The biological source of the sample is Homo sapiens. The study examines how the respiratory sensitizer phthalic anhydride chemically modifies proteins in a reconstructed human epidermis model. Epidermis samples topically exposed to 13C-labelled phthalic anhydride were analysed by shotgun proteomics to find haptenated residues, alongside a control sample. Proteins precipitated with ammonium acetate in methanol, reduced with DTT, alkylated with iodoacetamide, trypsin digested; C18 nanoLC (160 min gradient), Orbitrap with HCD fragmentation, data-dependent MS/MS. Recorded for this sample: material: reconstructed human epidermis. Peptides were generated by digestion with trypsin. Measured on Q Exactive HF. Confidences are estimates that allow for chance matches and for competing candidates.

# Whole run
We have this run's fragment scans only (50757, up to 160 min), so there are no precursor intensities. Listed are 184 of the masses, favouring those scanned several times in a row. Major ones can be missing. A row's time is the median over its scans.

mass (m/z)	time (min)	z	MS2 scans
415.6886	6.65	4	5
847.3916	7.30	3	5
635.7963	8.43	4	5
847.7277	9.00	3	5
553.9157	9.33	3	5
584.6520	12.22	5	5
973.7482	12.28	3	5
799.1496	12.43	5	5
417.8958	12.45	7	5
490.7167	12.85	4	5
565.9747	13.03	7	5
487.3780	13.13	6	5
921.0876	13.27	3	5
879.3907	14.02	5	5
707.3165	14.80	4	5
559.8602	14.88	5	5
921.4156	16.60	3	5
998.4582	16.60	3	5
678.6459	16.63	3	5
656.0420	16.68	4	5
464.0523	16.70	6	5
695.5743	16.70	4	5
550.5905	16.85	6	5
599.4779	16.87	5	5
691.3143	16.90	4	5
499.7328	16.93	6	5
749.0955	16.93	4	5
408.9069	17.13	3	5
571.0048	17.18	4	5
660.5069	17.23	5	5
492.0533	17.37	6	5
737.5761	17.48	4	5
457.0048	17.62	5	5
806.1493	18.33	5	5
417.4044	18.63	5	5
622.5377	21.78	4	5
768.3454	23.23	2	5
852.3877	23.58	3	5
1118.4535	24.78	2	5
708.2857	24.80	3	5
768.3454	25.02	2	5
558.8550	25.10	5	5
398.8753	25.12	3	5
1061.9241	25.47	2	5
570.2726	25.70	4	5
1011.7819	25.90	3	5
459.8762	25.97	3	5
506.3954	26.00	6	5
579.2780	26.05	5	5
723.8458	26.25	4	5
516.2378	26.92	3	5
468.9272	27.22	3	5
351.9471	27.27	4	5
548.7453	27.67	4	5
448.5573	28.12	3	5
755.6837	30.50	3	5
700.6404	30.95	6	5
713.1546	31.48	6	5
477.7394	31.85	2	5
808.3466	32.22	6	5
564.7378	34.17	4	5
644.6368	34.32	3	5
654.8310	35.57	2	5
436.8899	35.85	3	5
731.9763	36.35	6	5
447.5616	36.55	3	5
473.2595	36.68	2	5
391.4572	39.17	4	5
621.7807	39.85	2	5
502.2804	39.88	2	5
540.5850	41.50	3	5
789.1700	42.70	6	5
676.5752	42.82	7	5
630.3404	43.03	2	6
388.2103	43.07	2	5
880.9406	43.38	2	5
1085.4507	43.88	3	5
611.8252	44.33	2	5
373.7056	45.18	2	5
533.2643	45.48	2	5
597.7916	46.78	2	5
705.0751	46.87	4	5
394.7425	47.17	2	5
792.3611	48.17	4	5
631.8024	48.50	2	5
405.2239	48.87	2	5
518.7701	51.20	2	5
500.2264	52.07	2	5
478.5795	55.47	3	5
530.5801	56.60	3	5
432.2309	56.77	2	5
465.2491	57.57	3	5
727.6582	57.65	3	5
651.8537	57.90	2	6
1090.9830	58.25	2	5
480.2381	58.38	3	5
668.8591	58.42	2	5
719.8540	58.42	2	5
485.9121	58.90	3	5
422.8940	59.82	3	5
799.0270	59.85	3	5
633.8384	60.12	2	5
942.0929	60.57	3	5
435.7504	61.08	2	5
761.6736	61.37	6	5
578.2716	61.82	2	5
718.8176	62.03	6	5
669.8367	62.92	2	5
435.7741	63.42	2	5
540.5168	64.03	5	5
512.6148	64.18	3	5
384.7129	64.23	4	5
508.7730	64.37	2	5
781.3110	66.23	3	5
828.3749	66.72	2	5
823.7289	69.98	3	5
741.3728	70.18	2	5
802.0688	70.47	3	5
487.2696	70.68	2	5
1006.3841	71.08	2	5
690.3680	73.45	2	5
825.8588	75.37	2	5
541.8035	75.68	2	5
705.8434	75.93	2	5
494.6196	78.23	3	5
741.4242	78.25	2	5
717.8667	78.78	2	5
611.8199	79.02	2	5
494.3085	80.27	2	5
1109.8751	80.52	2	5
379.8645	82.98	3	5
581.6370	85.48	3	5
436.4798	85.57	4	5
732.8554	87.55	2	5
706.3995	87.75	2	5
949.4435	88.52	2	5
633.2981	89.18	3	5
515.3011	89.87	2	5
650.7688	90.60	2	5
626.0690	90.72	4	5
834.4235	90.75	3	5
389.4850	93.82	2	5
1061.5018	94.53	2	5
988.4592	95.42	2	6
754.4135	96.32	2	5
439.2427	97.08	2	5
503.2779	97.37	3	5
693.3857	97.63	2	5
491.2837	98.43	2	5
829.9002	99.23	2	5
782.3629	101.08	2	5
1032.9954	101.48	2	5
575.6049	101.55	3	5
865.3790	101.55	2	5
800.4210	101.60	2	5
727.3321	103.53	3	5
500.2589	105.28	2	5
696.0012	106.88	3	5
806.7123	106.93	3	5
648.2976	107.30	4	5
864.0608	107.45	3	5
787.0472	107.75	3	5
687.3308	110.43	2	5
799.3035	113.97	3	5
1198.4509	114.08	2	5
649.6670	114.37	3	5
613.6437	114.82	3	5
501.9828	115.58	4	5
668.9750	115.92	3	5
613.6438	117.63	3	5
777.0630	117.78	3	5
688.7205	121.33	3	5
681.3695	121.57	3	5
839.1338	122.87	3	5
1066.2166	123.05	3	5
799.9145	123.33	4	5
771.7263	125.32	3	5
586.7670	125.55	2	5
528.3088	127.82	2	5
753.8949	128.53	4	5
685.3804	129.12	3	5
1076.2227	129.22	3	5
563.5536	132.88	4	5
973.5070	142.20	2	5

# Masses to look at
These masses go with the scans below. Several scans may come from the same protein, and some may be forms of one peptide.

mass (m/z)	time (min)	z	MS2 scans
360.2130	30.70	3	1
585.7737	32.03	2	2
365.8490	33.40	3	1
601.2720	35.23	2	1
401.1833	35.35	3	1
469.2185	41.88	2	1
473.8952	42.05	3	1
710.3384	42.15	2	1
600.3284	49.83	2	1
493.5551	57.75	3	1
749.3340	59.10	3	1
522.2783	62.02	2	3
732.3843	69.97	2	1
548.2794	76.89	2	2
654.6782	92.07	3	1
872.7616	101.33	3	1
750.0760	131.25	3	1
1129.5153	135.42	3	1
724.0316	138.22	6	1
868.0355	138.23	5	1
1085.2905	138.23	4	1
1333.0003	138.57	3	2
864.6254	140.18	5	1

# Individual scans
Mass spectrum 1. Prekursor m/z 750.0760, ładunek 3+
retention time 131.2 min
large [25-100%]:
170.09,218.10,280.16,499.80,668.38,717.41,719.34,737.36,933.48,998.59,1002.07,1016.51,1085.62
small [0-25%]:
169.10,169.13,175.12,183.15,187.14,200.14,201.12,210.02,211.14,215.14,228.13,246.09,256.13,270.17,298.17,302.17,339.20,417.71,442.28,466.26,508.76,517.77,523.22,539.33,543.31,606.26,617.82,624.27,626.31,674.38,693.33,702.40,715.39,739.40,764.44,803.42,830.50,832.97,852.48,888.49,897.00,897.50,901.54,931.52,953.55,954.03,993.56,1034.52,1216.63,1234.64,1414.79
Peak identities: y1 = 175.12, a2 = 218.10, b2 = 246.09, internal PLQ = 339.20, y7^2+ = 466.26, y16^3+ = 668.38, y5 = 674.38, y12^2+ = 764.44, y6 = 803.42, y13^2+ = 832.97, y14-NH3^2+ = 888.49, y14^2+ = 897.00, y14^2+ M+1 = 897.50, y7 = 931.52, y16-NH3^2+ = 993.56, y16^2+ = 1002.07, y11 = 1414.79
Suggested sequence: NMPLQHLLEQIKELEKER - high
From: Desmoplakin (DSP, P15924)

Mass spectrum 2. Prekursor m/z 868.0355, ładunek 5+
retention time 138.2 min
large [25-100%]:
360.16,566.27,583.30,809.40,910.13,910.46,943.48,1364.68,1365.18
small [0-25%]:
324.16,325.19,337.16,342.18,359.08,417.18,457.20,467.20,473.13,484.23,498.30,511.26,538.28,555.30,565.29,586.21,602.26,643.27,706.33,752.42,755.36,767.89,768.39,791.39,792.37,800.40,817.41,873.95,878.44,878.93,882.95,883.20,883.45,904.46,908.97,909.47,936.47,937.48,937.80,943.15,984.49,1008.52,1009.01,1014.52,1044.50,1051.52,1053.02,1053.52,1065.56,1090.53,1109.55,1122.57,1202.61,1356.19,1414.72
Peak identities: internal PEP = 324.16, internal PNL = 325.19, b3 = 337.16, internal GANV = 342.18, internal PFD = 360.16, internal PFDG = 417.18, internal NDLN = 457.20, b4-NH3 = 467.20, b4 = 484.23, y4 = 498.30, a5 = 555.30, b5-H2O = 565.29, b5-NH3 = 566.27, b5 = 583.30, internal PFDGAN = 602.26, b14^2+ = 755.36, b7-H2O = 791.39, b7-NH3 = 792.37, b7 = 809.40, y22^3+ = 910.13, y22^3+ M+1 = 910.46, y7 = 936.47, y23^3+ = 943.15, y23^3+ M+1 = 943.48, y16^2+ = 984.49, y17-NH3^2+ = 1044.50, b19-NH3^2+ = 1051.52, y17^2+ = 1053.02, b9 = 1053.52, y18^2+ = 1109.55, y19^2+ = 1202.61, y22-NH3^2+ = 1356.19, y22^2+ = 1364.68, y22^2+ M+1 = 1365.18
Suggested sequence: QHAFVPEPFDGANVVPNLWLHSFEVINDLNHWDHITK - fairly high
From: Retroviral-like aspartic protease 1 (ASPRV1, Q53RT3)

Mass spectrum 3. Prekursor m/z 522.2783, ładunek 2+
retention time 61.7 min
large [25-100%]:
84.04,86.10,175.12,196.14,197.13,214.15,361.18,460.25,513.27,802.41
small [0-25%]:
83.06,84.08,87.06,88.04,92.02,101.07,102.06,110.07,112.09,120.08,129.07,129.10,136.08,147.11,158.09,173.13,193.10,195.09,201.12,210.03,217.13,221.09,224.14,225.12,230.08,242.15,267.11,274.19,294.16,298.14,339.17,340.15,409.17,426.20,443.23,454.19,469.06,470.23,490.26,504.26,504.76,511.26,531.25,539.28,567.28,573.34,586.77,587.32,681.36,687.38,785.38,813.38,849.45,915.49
Peak identities: imm(E-H2O) = 84.04, imm(L/I) = 86.10, imm(N) = 87.06, imm(D) = 88.04, a1 = 101.07, imm(E) = 102.06, imm(R-NH3) = 112.09, y1-NH3 = 158.09, y1 = 175.12, a2 = 214.15, b2-H2O = 224.14, b2-NH3 = 225.12, internal DN = 230.08, b2 = 242.15, b3-H2O = 339.17, b3-NH3 = 340.15, y3 = 361.18, y4-NH3 = 443.23, b4-NH3 = 454.19, y4 = 460.25, parent-H2O^2+ = 513.27, b5-NH3 = 567.28, y5 = 573.34, y6 = 687.38, y7-NH3 = 785.38, y7 = 802.41, y8 = 915.49
Suggested sequence: QLDNIVGER - high
From: Keratin, type II cytoskeletal 6B (KRT6B, P04259) (or a close relative)

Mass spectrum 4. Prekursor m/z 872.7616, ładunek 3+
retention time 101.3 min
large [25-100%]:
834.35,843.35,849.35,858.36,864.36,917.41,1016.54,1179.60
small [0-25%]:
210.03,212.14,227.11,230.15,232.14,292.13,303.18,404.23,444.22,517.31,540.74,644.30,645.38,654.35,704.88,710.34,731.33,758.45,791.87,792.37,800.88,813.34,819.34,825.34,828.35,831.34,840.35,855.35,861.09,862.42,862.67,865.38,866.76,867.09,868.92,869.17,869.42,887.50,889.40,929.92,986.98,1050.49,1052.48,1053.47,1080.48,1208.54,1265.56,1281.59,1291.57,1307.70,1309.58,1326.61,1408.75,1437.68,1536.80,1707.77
Peak identities: internal TK-H2O = 212.14, b2-NH3 = 227.11, internal TK = 230.15, y2 = 232.14, internal YQ = 292.13, y3 = 303.18, y4 = 404.23, b4 = 444.22, y5 = 517.31, b9^2+ = 540.74, b6 = 644.30, y11^2+ = 654.35, y12^2+ = 704.88, b12-H2O^2+ = 710.34, b7 = 731.33, y7 = 758.45, b13-H2O^2+ = 791.87, b13-H2O^2+ M+1 = 792.37, b13^2+ = 800.88, parent-H2O^3+ = 866.76, parent-NH3^3+ = 867.09, y8 = 887.50, b8 = 917.41, b15^2+ = 929.92, y9 = 1016.54, b17^2+ = 1050.49, a9 = 1052.48, b9 = 1080.48, y10 = 1179.60, b10 = 1208.54, a11 = 1281.59, b11-H2O = 1291.57, y11 = 1307.70, b11 = 1309.58, y12 = 1408.75, b12 = 1437.68, y13 = 1536.80
Suggested sequence: SRAEAESWYQTKYEELQITAGR - high
From: Keratin, type II cytoskeletal 6B (KRT6B, P04259) (or a close relative)

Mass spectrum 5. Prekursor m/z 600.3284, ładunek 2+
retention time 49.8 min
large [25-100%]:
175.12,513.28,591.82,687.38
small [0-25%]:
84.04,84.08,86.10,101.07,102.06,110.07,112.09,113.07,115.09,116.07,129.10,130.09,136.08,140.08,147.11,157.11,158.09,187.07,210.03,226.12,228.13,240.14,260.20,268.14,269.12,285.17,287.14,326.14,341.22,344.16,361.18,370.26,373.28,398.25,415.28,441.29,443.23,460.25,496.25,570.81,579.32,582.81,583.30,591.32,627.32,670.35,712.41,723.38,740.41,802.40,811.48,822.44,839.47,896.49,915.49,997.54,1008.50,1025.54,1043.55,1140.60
Compared with scan 3, this peptide measures about 156.10 Da heavier. The peaks in common include scan 3's y1, y3, y4, y6, y7 and y8. Shifted by that mass: scan 3's b2 to 398.25 (b3 here).
Peak identities: imm(E-H2O) = 84.04, imm(L/I) = 86.10, imm(Q) = 101.07, imm(E) = 102.06, imm(R-NH3) = 112.09, y1-H2O = 157.11, y1-NH3 = 158.09, y1 = 175.12, internal GE = 187.07, internal NI = 228.13, b2-NH3 = 268.14, b2 = 285.17, y2-NH3 = 287.14, y3-NH3 = 344.16, y3 = 361.18, a3 = 370.26, b3 = 398.25, y4-NH3 = 443.23, y4 = 460.25, b4-NH3 = 496.25, b4 = 513.28, parent-H2O^2+ = 591.32, parent-NH3^2+ = 591.82, b5 = 627.32, y6-NH3 = 670.35, y6 = 687.38, a6 = 712.41, b6-NH3 = 723.38, b6 = 740.41, y7 = 802.40, a7 = 811.48, b7-NH3 = 822.44, b7 = 839.47, b8 = 896.49, y8 = 915.49, a9 = 997.54, b9-NH3 = 1008.50, b9 = 1025.54, y9 = 1043.55
Suggested sequence: RQLDNIVGER - high
From: Keratin, type II cytoskeletal 6B (KRT6B, P04259) (or a close relative)

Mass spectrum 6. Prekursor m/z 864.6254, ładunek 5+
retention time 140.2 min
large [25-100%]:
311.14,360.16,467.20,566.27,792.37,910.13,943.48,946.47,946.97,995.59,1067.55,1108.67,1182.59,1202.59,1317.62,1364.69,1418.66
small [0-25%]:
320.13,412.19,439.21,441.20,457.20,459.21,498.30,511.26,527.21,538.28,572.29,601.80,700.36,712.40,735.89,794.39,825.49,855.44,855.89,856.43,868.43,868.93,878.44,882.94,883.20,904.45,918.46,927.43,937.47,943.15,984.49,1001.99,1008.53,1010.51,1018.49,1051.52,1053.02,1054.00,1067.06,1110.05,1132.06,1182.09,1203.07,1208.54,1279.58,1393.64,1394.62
Relative to scan 2, the neutral mass is about 17.05 Da lighter. Recurring here: scan 2's y4, y16^2+, y17^2+, y19^2+, y22^2+, y22^3+ and y23^3+.
Peak identities: b3 = 320.13, internal PFD = 360.16, a4 = 439.21, internal NDLN = 457.20, b4 = 467.20, y4 = 498.30, a5 = 538.28, b5 = 566.27, b7 = 792.37, y13-NH3^2+ = 794.39, y22^3+ = 910.13, y7-H2O = 918.46, y23^3+ = 943.15, y23^3+ M+1 = 943.48, y16^2+ = 984.49, b9-H2O = 1018.49, b19^2+ = 1051.52, y17^2+ = 1053.02, y19^2+ = 1202.59, b11 = 1208.54, b12 = 1279.58, y22^2+ = 1364.69, b13 = 1393.64
Suggested sequence: [-17.0265]-QHAFVPEPFDGANVVPNLWLHSFEVINDLNHWDHITK - fairly high
From: Retroviral-like aspartic protease 1 (ASPRV1, Q53RT3)

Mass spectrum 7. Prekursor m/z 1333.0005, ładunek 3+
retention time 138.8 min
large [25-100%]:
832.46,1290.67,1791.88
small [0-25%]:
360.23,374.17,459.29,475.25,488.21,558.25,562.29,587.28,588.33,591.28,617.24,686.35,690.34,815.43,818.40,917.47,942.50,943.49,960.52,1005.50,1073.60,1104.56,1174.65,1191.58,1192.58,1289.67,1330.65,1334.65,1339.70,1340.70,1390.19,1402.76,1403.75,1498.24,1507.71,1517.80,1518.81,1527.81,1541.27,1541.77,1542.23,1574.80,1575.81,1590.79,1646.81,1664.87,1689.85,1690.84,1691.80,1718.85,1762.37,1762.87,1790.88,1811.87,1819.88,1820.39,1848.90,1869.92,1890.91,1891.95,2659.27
Peak identities: b3 = 360.23, internal PFE = 374.17, y4 = 459.29, b4 = 475.25, internal PFEN = 488.21, b5 = 562.29, internal PFENV = 587.28, y5 = 588.33, internal PFENVV = 686.35, b7 = 690.34, y7-NH3 = 815.43, b8 = 818.40, y7 = 832.46, b9 = 917.47, y8-H2O = 942.50, y8-NH3 = 943.49, y8 = 960.52, y9 = 1073.60, y10 = 1174.65, y11 = 1289.67, y11 M+1 = 1290.67, b13 = 1339.70, b13 M+1 = 1340.70, y12 = 1402.76, y12 M+1 = 1403.75, y13 = 1517.80, y13 M+1 = 1518.81, y14 = 1574.80, y14 M+1 = 1575.81, y16 = 1790.88, y16 M+1 = 1791.88
Suggested sequence: FLVDSGAQVSVVHPNLWEEVTDGDLDTLQPFENVVK - high
From: Retroviral-like aspartic protease 1 (ASPRV1, Q53RT3)

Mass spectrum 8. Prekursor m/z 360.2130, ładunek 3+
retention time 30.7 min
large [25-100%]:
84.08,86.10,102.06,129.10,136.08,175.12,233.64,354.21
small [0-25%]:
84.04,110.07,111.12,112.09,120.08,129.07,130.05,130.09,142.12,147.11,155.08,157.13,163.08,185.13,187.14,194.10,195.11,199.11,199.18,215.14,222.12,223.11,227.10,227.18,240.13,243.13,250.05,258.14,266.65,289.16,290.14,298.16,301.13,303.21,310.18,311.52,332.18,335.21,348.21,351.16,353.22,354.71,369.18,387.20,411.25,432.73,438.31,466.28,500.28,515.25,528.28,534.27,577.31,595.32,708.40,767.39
Peak identities: imm(E-H2O) = 84.04, imm(K-NH3) = 84.08, imm(L/I) = 86.10, a1 = 102.06, imm(R-NH3) = 112.09, imm(Y) = 136.08, y1 = 175.12, internal LE-CO = 215.14, internal IL = 227.18, y3^2+ = 233.64, b2-H2O = 240.13, internal LE = 243.13, b2 = 258.14, y4-H2O^2+ = 289.16, y4^2+ = 298.16, y2 = 303.21, b3-H2O = 353.22, parent-H2O^3+ = 354.21, y5^2+ = 354.71, y6^2+ = 411.25, y3 = 466.28, y4-H2O = 577.31, y4 = 595.32, y5 = 708.40
Suggested sequence: EKILEYKR - high
From: Desmoplakin (DSP, P15924)

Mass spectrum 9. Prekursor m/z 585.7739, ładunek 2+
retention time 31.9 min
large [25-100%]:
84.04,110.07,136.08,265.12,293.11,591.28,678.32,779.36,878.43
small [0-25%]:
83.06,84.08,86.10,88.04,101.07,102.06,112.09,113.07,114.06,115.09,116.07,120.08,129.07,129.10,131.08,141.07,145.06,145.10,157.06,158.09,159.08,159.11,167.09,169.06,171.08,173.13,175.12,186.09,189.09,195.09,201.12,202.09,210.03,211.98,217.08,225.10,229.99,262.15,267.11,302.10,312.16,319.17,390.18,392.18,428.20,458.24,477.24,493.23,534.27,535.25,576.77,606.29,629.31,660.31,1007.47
Peak identities: imm(E-H2O) = 84.04, imm(E) = 102.06, imm(R-NH3) = 112.09, internal GT-CO = 131.08, imm(Y) = 136.08, internal GT-H2O = 141.07, internal SG = 145.06, y1-NH3 = 158.09, internal GT = 159.08, internal TS-H2O = 171.08, internal VT-CO = 173.13, y1 = 175.12, internal TS = 189.09, internal VT = 201.12, y2 = 262.15, a2 = 265.12, b2 = 293.11, y9^2+ = 390.18, b3 = 392.18, y5 = 477.24, b4 = 493.23, y6 = 534.27, parent-H2O^2+ = 576.77, y7 = 591.28, y8-H2O = 660.31, y8 = 678.32, y9 = 779.36, y10 = 878.43, y11 = 1007.47
Suggested sequence: YEVTSGGGGTSR - high
From: Desmoplakin (DSP, P15924)

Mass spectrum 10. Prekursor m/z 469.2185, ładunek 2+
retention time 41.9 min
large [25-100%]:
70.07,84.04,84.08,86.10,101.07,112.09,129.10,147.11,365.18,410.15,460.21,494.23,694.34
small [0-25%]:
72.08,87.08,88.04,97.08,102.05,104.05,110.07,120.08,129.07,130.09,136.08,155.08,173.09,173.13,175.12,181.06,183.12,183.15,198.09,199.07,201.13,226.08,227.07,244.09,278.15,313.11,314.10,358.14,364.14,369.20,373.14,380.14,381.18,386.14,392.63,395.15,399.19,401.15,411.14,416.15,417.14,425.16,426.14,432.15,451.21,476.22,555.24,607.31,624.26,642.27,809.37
Peak identities: imm(E-H2O) = 84.04, imm(K-NH3) = 84.08, imm(L/I) = 86.10, imm(D) = 88.04, a1 = 101.07, imm(E) = 102.05, imm(M) = 104.05, y1-H2O = 129.10, y1-NH3 = 130.09, y1 = 147.11, b2-H2O = 226.08, b2-NH3 = 227.07, b2 = 244.09, y2 = 278.15, b3-H2O = 313.11, b3-NH3 = 314.10, y3 = 365.18, parent-H2O^2+ = 460.21, y4-H2O = 476.22, y4 = 494.23, b5-H2O = 555.24, y5 = 607.31, b6-H2O = 642.27, y6 = 694.34, y7 = 809.37
Suggested sequence: QDSLESMK - high
From: Desmoplakin (DSP, P15924)

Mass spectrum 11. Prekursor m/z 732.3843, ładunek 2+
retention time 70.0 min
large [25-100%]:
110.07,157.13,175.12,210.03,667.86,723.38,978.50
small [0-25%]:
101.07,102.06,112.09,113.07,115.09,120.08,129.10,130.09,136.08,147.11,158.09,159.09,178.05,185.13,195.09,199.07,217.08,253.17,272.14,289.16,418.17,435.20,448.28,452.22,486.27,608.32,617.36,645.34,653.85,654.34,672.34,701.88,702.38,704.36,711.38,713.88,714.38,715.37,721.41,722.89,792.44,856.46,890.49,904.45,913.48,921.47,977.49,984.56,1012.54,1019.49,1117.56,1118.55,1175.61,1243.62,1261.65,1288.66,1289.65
Peak identities: a1 = 102.06, imm(R-NH3) = 112.09, imm(Y) = 136.08, internal AL-CO = 157.13, y1-NH3 = 158.09, y1 = 175.12, internal AL = 185.13, b2-H2O = 199.07, b2 = 217.08, y2-NH3 = 272.14, y2 = 289.16, y3-NH3 = 435.20, y3 = 452.22, b4 = 486.27, y5 = 608.32, b12^2+ = 645.34, y12^2+ = 667.86, b6 = 672.34, y6 = 721.41, parent-H2O^2+ = 723.38, y7 = 792.44, b8 = 856.46, y8-NH3 = 904.45, b9 = 913.48, y8 = 921.47, y9 = 978.50, b10 = 1012.54, y10-NH3 = 1117.56, b11 = 1175.61, b12 = 1289.65
Suggested sequence: ESLRGEALGVYNR - high
From: Retroviral-like aspartic protease 1 (ASPRV1, Q53RT3)

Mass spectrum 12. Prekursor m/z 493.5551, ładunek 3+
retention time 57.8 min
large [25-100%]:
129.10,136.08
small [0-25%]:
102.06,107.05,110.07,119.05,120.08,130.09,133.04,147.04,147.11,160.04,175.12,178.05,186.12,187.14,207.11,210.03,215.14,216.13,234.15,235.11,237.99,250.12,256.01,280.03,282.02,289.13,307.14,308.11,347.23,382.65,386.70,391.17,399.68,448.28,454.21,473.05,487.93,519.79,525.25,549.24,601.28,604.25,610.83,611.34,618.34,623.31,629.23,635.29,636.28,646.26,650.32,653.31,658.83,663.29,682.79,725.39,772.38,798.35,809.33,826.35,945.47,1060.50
Peak identities: imm(F) = 120.08, y1-H2O = 129.10, y1-NH3 = 130.09, imm(C(cam)) = 133.04, imm(Y) = 136.08, y1 = 147.11, a2 = 250.12, y2-H2O = 289.13, y2 = 307.14, internal FC[+57.0215] = 308.11, y3 = 454.21, y4 = 525.25, b4 = 549.24, y9^2+ = 601.28, a5 = 635.29, y5-NH3 = 636.28, b5-NH3 = 646.26, y5 = 653.31, b5 = 663.29, a6 = 798.35, b6-NH3 = 809.33, b6 = 826.35
Suggested sequence: NYRDNYQAFC[+57.0215]K - high
From: Desmoplakin (DSP, P15924)
Probable co-eluting peptide: YAGKDGYNYTLSK [z=3] - y2 = 234.15, b2 = 235.11, y3 = 347.23, y4 = 448.28, y5 = 611.34, y6 = 725.39, y8 = 945.47, y9 = 1060.50

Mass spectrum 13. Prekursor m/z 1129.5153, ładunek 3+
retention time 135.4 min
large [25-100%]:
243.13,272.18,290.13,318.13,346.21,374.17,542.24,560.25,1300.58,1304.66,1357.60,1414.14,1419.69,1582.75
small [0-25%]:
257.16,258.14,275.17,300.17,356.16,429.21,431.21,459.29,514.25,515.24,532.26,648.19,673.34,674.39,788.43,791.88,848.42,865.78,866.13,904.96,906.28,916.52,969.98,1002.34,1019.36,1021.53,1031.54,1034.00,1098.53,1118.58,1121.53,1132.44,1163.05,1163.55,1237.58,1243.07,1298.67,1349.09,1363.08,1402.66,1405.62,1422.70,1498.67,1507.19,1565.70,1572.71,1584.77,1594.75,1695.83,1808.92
Peak identities: b2 = 243.13, y2-H2O = 257.16, y2-NH3 = 258.14, internal WI-CO = 272.18, y2 = 275.17, internal MW-CO = 290.13, internal WI = 300.17, internal MW = 318.13, y3 = 346.21, b3-H2O = 356.16, b3 = 374.17, internal IMW = 431.21, y4 = 459.29, a4 = 532.26, b4-H2O = 542.24, b4 = 560.25, b5 = 673.34, y6 = 674.39, y7 = 788.43, y13^2+ = 791.88, y14^2+ = 848.42, y15^2+ = 904.96, y8 = 916.52, y9 = 1031.54, y17^2+ = 1034.00, y18^2+ = 1098.53, y10 = 1118.58, y19^2+ = 1163.05, y19^2+ M+1 = 1163.55, y20^2+ = 1243.07, y21^2+ = 1300.58, y11 = 1304.66, y22-NH3^2+ = 1349.09, y22^2+ = 1357.60, y12-NH3 = 1402.66, y23-NH3^2+ = 1405.62, y23^2+ = 1414.14, y12 = 1419.69, y24-NH3^2+ = 1498.67, y24^2+ = 1507.19, y13-NH3 = 1565.70, y25^2+ = 1572.71, y13 = 1582.75, y14 = 1695.83, y15 = 1808.92
Suggested sequence: EIMWINDC[+57.0215]EEEELLYDWSDKNTNIAQK - high
From: Desmoplakin (DSP, P15924)

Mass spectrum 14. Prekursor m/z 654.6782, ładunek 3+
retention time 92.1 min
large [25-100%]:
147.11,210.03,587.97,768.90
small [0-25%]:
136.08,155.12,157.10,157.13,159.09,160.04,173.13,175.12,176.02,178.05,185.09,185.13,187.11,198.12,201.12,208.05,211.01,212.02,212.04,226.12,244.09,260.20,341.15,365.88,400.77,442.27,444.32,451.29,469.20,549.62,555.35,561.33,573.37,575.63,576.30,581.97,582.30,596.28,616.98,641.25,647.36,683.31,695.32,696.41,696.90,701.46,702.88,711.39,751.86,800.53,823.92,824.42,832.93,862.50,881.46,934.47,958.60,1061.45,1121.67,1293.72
Peak identities: imm(Y) = 136.08, y1 = 147.11, internal SP-CO = 157.10, internal AL-CO = 157.13, a2 = 173.13, internal SP = 185.09, internal AL = 185.13, internal PQ-CO = 198.12, b2 = 201.12, internal PQ = 226.12, internal QD = 244.09, y2 = 260.20, internal PQD = 341.15, y7^2+ = 400.77, internal KEAL = 442.27, y4 = 444.32, y8^2+ = 451.29, internal PQDQ = 469.20, y5-H2O = 555.35, y10^2+ = 561.33, y5 = 573.37, y16^3+ = 587.97, y17^3+ = 616.98, internal PQDQGD = 641.25, y12^2+ = 647.36, y6 = 701.46, y13-NH3^2+ = 702.88, y13^2+ = 711.39, y14^2+ = 768.90, y7 = 800.53, y15-H2O^2+ = 823.92, y15-NH3^2+ = 824.42, y15^2+ = 832.93, y16^2+ = 881.46, y9 = 958.60, b10 = 1061.45, y10 = 1121.67, y12 = 1293.72
Suggested sequence: LSPQDQGDYGTVKEALLK - high
From: Retroviral-like aspartic protease 1 (ASPRV1, Q53RT3)

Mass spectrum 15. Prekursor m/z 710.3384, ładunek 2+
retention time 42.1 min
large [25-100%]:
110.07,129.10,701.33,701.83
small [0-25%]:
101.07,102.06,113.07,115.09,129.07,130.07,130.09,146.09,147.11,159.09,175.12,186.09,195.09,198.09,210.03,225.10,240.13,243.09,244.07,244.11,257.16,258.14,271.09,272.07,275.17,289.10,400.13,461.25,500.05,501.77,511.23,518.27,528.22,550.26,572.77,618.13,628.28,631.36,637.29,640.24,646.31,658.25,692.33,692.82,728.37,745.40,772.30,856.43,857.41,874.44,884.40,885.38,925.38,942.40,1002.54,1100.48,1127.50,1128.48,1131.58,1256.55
Peak identities: a1 = 101.07, imm(E) = 102.06, y1-H2O = 129.10, y1-NH3 = 130.09, y1 = 147.11, imm(W) = 159.09, internal GW = 244.11, y2-H2O = 257.16, y2-NH3 = 258.14, b2-H2O = 271.09, b2-NH3 = 272.07, y2 = 275.17, b2 = 289.10, b3-H2O = 400.13, y3 = 461.25, y8^2+ = 501.77, y4 = 518.27, b4-H2O = 528.22, b10-H2O^2+ = 628.28, y5 = 631.36, y10^2+ = 646.31, b5-NH3 = 658.25, parent-H2O^2+ = 701.33, parent-NH3^2+ = 701.83, y6-NH3 = 728.37, y6 = 745.40, b6-NH3 = 772.30, y7-H2O = 856.43, y7 = 874.44, b7-H2O = 884.40, b7-NH3 = 885.38, b8-NH3 = 942.40, y8 = 1002.54, b9-H2O = 1127.50, b9-NH3 = 1128.48, y9 = 1131.58, b10-NH3 = 1256.55
Suggested sequence: QC[+57.0215]EKENLGWQK - high
From: Desmoplakin (DSP, P15924)

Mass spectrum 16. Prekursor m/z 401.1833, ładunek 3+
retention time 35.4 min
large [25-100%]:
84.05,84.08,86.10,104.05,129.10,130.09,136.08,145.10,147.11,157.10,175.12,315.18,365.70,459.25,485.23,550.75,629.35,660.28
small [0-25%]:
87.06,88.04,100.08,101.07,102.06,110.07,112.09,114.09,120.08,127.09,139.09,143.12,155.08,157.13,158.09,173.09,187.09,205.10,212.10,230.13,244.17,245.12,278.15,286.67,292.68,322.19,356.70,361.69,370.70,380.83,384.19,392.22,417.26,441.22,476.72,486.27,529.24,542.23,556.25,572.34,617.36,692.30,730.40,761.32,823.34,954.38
Peak identities: imm(E-H2O) = 84.05, imm(K-NH3) = 84.08, imm(D) = 88.04, imm(Q) = 101.07, imm(E) = 102.06, imm(M) = 104.05, imm(R-NH3) = 112.09, y1-H2O = 129.10, y1-NH3 = 130.09, imm(Y) = 136.08, y1 = 147.11, a2 = 205.10, y2 = 278.15, y3 = 441.22, y7-NH3^2+ = 476.72, y7^2+ = 485.23, internal RQED = 529.24, y8-NH3^2+ = 542.23, y8^2+ = 550.75, y4 = 556.25, b6 = 761.32
Suggested sequence: TMRQEDYMK - high
From: Desmoplakin (DSP, P15924)

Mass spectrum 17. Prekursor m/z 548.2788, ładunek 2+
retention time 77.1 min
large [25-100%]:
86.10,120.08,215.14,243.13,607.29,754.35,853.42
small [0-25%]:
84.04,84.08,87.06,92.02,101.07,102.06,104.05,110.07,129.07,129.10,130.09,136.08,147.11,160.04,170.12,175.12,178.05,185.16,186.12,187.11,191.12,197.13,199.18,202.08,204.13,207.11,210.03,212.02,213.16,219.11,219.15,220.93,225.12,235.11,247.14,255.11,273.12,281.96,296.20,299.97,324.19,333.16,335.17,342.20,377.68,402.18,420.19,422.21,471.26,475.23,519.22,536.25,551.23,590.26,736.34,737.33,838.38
Peak identities: imm(E-H2O) = 84.04, imm(K-NH3) = 84.08, imm(L/I) = 86.10, imm(N) = 87.06, a1 = 102.06, imm(M) = 104.05, imm(F) = 120.08, y1-H2O = 129.10, y1-NH3 = 130.09, y1 = 147.11, internal IV-CO = 185.16, y2-H2O = 186.12, y2-NH3 = 187.11, internal FA-CO = 191.12, internal NS = 202.08, y2 = 204.13, internal IV = 213.16, a2 = 215.14, internal FA = 219.11, internal VF-CO = 219.15, b2-H2O = 225.12, b2 = 243.13, internal VF = 247.14, internal ANS-H2O = 255.11, internal ANS = 273.12, b3-H2O = 324.19, internal FAN = 333.16, y3 = 335.17, b3 = 342.20, y7^2+ = 377.68, internal FANS = 420.19, y4 = 422.21, b4-H2O = 471.26, y5-NH3 = 519.22, y5 = 536.25, y6-NH3 = 590.26, y6 = 607.29, y7-H2O = 736.34, y7-NH3 = 737.33, y7 = 754.35, y8 = 853.42
Suggested sequence: EIVFANSMGK - high
From: Retroviral-like aspartic protease 1 (ASPRV1, Q53RT3)

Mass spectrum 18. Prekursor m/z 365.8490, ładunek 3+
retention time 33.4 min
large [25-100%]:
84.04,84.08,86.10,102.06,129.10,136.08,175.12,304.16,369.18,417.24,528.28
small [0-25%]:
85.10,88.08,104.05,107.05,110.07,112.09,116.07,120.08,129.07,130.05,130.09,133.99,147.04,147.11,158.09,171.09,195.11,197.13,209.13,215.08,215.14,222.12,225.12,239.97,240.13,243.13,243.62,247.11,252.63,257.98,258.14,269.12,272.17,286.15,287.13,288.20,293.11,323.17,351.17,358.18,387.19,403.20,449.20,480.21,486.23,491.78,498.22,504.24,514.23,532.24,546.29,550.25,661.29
Peak identities: imm(E-H2O) = 84.04, imm(K-NH3) = 84.08, imm(L/I) = 86.10, a1 = 102.06, imm(R-NH3) = 112.09, imm(Y) = 136.08, y1-NH3 = 158.09, y1 = 175.12, y3^2+ = 209.13, internal EI-CO = 215.14, internal EI-H2O = 225.12, b2-H2O = 240.13, internal EI = 243.13, b2 = 258.14, y2-H2O = 286.15, y2-NH3 = 287.13, internal EY = 293.11, y2 = 304.16, b3-H2O = 369.18, b3 = 387.19, y3 = 417.24, y4-H2O = 528.28, b4-H2O = 532.24, y4 = 546.29, b4 = 550.25, b5-H2O = 661.29
Suggested sequence: EKEYEIER - high
From: Desmoplakin (DSP, P15924)

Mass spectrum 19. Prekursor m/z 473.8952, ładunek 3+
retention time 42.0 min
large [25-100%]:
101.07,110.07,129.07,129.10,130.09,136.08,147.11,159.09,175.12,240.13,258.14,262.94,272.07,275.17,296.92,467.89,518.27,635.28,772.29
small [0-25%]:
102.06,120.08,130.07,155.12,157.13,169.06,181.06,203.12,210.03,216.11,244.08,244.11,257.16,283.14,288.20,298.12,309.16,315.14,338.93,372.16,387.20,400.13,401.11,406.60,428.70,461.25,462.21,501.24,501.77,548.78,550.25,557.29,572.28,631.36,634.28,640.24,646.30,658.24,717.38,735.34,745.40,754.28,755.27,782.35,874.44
The same neutral mass as scan 15, at another charge and at about the same time. Shared peaks include scan 15's y2, y3, y4, y5, y6, y7, y8^2+ and y10^2+.
Peak identities: a1 = 101.07, imm(E) = 102.06, y1-H2O = 129.10, y1-NH3 = 130.09, y1 = 147.11, imm(W) = 159.09, internal GW-CO = 216.11, internal GW = 244.11, y2-H2O = 257.16, y2-NH3 = 258.14, b2-NH3 = 272.07, y2 = 275.17, internal WQ = 315.14, internal GWQ = 372.16, b3-H2O = 400.13, b3-NH3 = 401.11, y3 = 461.25, parent-H2O^3+ = 467.89, y4-NH3 = 501.24, y8^2+ = 501.77, y4 = 518.27, y9-H2O^2+ = 557.29, y5 = 631.36, y10^2+ = 646.30, y6 = 745.40, b6-NH3 = 772.29, y7 = 874.44
Suggested sequence: QC[+57.0215]EKENLGWQK - high
From: Desmoplakin (DSP, P15924)

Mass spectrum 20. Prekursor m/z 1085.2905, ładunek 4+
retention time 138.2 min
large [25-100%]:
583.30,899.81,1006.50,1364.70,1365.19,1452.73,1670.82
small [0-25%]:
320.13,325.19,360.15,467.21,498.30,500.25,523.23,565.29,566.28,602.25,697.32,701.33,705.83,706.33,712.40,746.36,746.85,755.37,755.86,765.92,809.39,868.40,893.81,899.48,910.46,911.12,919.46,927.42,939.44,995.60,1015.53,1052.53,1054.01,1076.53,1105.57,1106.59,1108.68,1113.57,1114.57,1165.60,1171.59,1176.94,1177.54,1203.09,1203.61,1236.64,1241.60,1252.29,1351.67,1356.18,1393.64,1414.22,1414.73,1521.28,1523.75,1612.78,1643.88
Peak identities: b3-NH3 = 320.13, internal PNL = 325.19, internal PFD = 360.15, b4-NH3 = 467.21, y4 = 498.30, b5-H2O = 565.29, b5-NH3 = 566.28, b5 = 583.30, y11^2+ = 697.32, b13^2+ = 705.83, b13^2+ M+1 = 706.33, b14-H2O^2+ = 746.36, b14-NH3^2+ = 746.85, b14^2+ = 755.37, b14^2+ M+1 = 755.86, b7 = 809.39, y22^3+ = 910.46, y30^3+ = 1176.94, y19^2+ = 1203.09, y32^3+ = 1252.29, y22-H2O^2+ = 1356.18, y22^2+ = 1365.19, y11 = 1393.64, y23^2+ = 1414.73, y25^2+ = 1521.28
Suggested sequence: QHAFVPEPFDGANVVPNLWLHSFEVIN[+0.9840]DLNHWDHITK selected as M+1 - very low; alternatively QHAFVPEPFDGANVVPNLWLHSFEVINDLN[+0.9840]HWDHITK selected as M+1 - very low; alternatively QHAFVPEPFDGANVVPNLWLHSFEVINDLNHWDHITK selected as M+2 - very low
Either deamidation, or the instrument picked a heavier isotope.
From: Retroviral-like aspartic protease 1 (ASPRV1, Q53RT3)

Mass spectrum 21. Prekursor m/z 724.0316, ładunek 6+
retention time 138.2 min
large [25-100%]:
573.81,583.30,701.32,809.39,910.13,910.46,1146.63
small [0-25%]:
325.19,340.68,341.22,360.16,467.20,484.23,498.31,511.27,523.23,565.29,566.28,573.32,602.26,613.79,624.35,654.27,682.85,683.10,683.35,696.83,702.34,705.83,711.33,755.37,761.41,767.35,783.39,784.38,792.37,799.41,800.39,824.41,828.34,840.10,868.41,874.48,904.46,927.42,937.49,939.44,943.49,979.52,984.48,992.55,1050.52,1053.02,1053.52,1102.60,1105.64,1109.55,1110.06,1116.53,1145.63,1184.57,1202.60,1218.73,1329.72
Peak identities: internal PNL = 325.19, b6^2+ = 340.68, internal PFD = 360.16, b4-NH3 = 467.20, b4 = 484.23, y4 = 498.31, internal PNLW = 511.27, b5-H2O = 565.29, b5-NH3 = 566.28, b5 = 583.30, internal PFDGAN = 602.26, internal PNLWL = 624.35, y11^2+ = 696.83, y17^3+ = 702.34, b13^2+ = 705.83, b14^2+ = 755.37, internal PNLWLH = 761.41, b7-NH3 = 792.37, y6 = 799.41, b7 = 809.39, y22^3+ = 910.13, y22^3+ M+1 = 910.46, y16^2+ = 984.48, y8 = 1050.52, y17^2+ = 1053.02, b9 = 1053.52, y18^2+ = 1109.55, y18^2+ M+1 = 1110.06, y19^2+ = 1202.60
Suggested sequence: QHAFVPEPFDGANVVPNLWLHSFEVINDLNHWDHITK selected as M+3 - fairly high
From: Retroviral-like aspartic protease 1 (ASPRV1, Q53RT3)

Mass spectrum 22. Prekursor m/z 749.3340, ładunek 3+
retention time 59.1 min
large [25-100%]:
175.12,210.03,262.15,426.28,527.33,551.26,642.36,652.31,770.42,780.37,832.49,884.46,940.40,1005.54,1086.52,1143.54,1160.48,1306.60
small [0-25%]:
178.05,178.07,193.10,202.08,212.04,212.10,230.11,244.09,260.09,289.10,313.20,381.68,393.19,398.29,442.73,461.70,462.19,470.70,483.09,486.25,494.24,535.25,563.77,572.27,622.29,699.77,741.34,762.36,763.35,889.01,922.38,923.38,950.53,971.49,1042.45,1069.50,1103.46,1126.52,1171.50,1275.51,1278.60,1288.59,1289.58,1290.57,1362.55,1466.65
Peak identities: y1 = 175.12, internal NS = 202.08, internal QT-H2O = 212.10, internal QT = 230.11, internal DQ = 244.09, internal SDG = 260.09, y2 = 262.15, internal C[+57.0215]Q = 289.10, b3 = 313.20, y7-H2O^2+ = 381.68, y3 = 393.19, a4 = 398.29, b4 = 426.28, b8^2+ = 442.73, y8-H2O^2+ = 461.70, y8-NH3^2+ = 462.19, y8^2+ = 470.70, b9^2+ = 486.25, y4 = 494.24, b5 = 527.33, b10-NH3^2+ = 535.25, y5 = 551.26, b11-NH3^2+ = 563.77, b11^2+ = 572.27, b6 = 642.36, y6 = 652.31, y7-H2O = 762.36, y7-NH3 = 763.35, b7 = 770.42, y7 = 780.37, b8 = 884.46, y8-H2O = 922.38, y8 = 940.40, b9 = 971.49, b10-NH3 = 1069.50, b10 = 1086.52, y9 = 1103.46, b11-NH3 = 1126.52, b11 = 1143.54, y10 = 1160.48, y11 = 1275.51, a12 = 1278.60, b12-H2O = 1288.59, b12-NH3 = 1289.58, b12 = 1306.60, y12 = 1362.55
Suggested sequence: RGVITDQNSDGYC[+57.0215]QTGTMSR - high
From: Desmoplakin (DSP, P15924)

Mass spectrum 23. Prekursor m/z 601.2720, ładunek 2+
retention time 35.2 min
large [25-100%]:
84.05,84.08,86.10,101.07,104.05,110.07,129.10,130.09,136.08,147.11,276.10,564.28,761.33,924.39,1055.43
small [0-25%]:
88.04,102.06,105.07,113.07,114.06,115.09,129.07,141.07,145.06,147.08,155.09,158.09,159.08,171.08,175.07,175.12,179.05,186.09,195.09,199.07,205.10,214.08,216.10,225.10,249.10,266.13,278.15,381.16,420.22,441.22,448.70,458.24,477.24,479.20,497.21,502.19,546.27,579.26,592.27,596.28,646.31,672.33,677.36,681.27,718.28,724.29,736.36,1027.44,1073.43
The same neutral mass as scan 16, in a different charge state and at about the same time. The peaks in common include scan 16's b6, y1, y2 and y3.
Peak identities: imm(E-H2O) = 84.05, imm(K-NH3) = 84.08, imm(D) = 88.04, imm(Q) = 101.07, imm(E) = 102.06, imm(M) = 104.05, y1-H2O = 129.10, y1-NH3 = 130.09, imm(Y) = 136.08, y1 = 147.11, a2 = 205.10, y2 = 278.15, b6^2+ = 381.16, y3 = 441.22, parent-H2O^2+ = 592.27, b5 = 646.31, b6 = 761.33, b7 = 924.39, a8 = 1027.44, b8 = 1055.43
Suggested sequence: TMRQEDYMK - high
From: Desmoplakin (DSP, P15924)

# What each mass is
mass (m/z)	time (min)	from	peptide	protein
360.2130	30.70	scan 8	EKILEYKR	DSP
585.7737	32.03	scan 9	YEVTSGGGGTSR	DSP
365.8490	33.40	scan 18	EKEYEIER	DSP
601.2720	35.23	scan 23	TMRQEDYMK	DSP
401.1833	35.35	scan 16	TMRQEDYMK	DSP
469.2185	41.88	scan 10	QDSLESMK	DSP
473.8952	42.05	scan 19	QC[+57.0215]EKENLGWQK	DSP
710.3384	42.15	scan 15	QC[+57.0215]EKENLGWQK	DSP
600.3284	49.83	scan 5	RQLDNIVGER	KRT6B (or a close relative)
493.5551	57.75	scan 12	NYRDNYQAFC[+57.0215]K	DSP
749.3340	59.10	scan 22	RGVITDQNSDGYC[+57.0215]QTGTMSR	DSP
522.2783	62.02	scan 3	QLDNIVGER	KRT6B (or a close relative)
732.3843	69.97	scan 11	ESLRGEALGVYNR	ASPRV1
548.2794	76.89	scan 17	EIVFANSMGK	ASPRV1
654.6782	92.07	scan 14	LSPQDQGDYGTVKEALLK	ASPRV1
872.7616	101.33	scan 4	SRAEAESWYQTKYEELQITAGR	KRT6B (or a close relative)
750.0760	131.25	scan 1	NMPLQHLLEQIKELEKER	DSP
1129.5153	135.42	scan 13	EIMWINDC[+57.0215]EEEELLYDWSDKNTNIAQK	DSP
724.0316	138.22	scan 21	QHAFVPEPFDGANVVPNLWLHSFEVINDLNHWDHITK selected as M+3	ASPRV1
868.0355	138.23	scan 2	QHAFVPEPFDGANVVPNLWLHSFEVINDLNHWDHITK	ASPRV1
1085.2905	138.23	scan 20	QHAFVPEPFDGANVVPNLWLHSFEVIN[+0.9840]DLNHWDHITK selected as M+1 (uncertain)	ASPRV1
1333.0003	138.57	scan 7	FLVDSGAQVSVVHPNLWEEVTDGDLDTLQPFENVVK	ASPRV1
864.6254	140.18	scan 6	[-17.0265]-QHAFVPEPFDGANVVPNLWLHSFEVINDLNHWDHITK	ASPRV1

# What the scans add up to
- Scans 1, 8, 9, 10, 12, 13, 15, 16, 18, 19, 22 and 23: 10 peptides of Desmoplakin (DSP, P15924). These scans cover residues 28-39, 45-64, 282-308, 408-433, 570-578, 890-900, 909-916, 1147-1157 and 1166-1173 of its 2871 residues.
- Scans 2, 6, 7, 11, 14, 17, 20 and 21: 5 peptides of Retroviral-like aspartic protease 1 (ASPRV1, Q53RT3). These scans cover residues 98-134, 140-170, 185-194 and 209-244 of its 343 residues.
- Scans 3, 4 and 5: 3 peptides of Keratin, type II cytoskeletal 6B (KRT6B, P04259). These scans cover residues 223-232 and 348-369 of its 564 residues.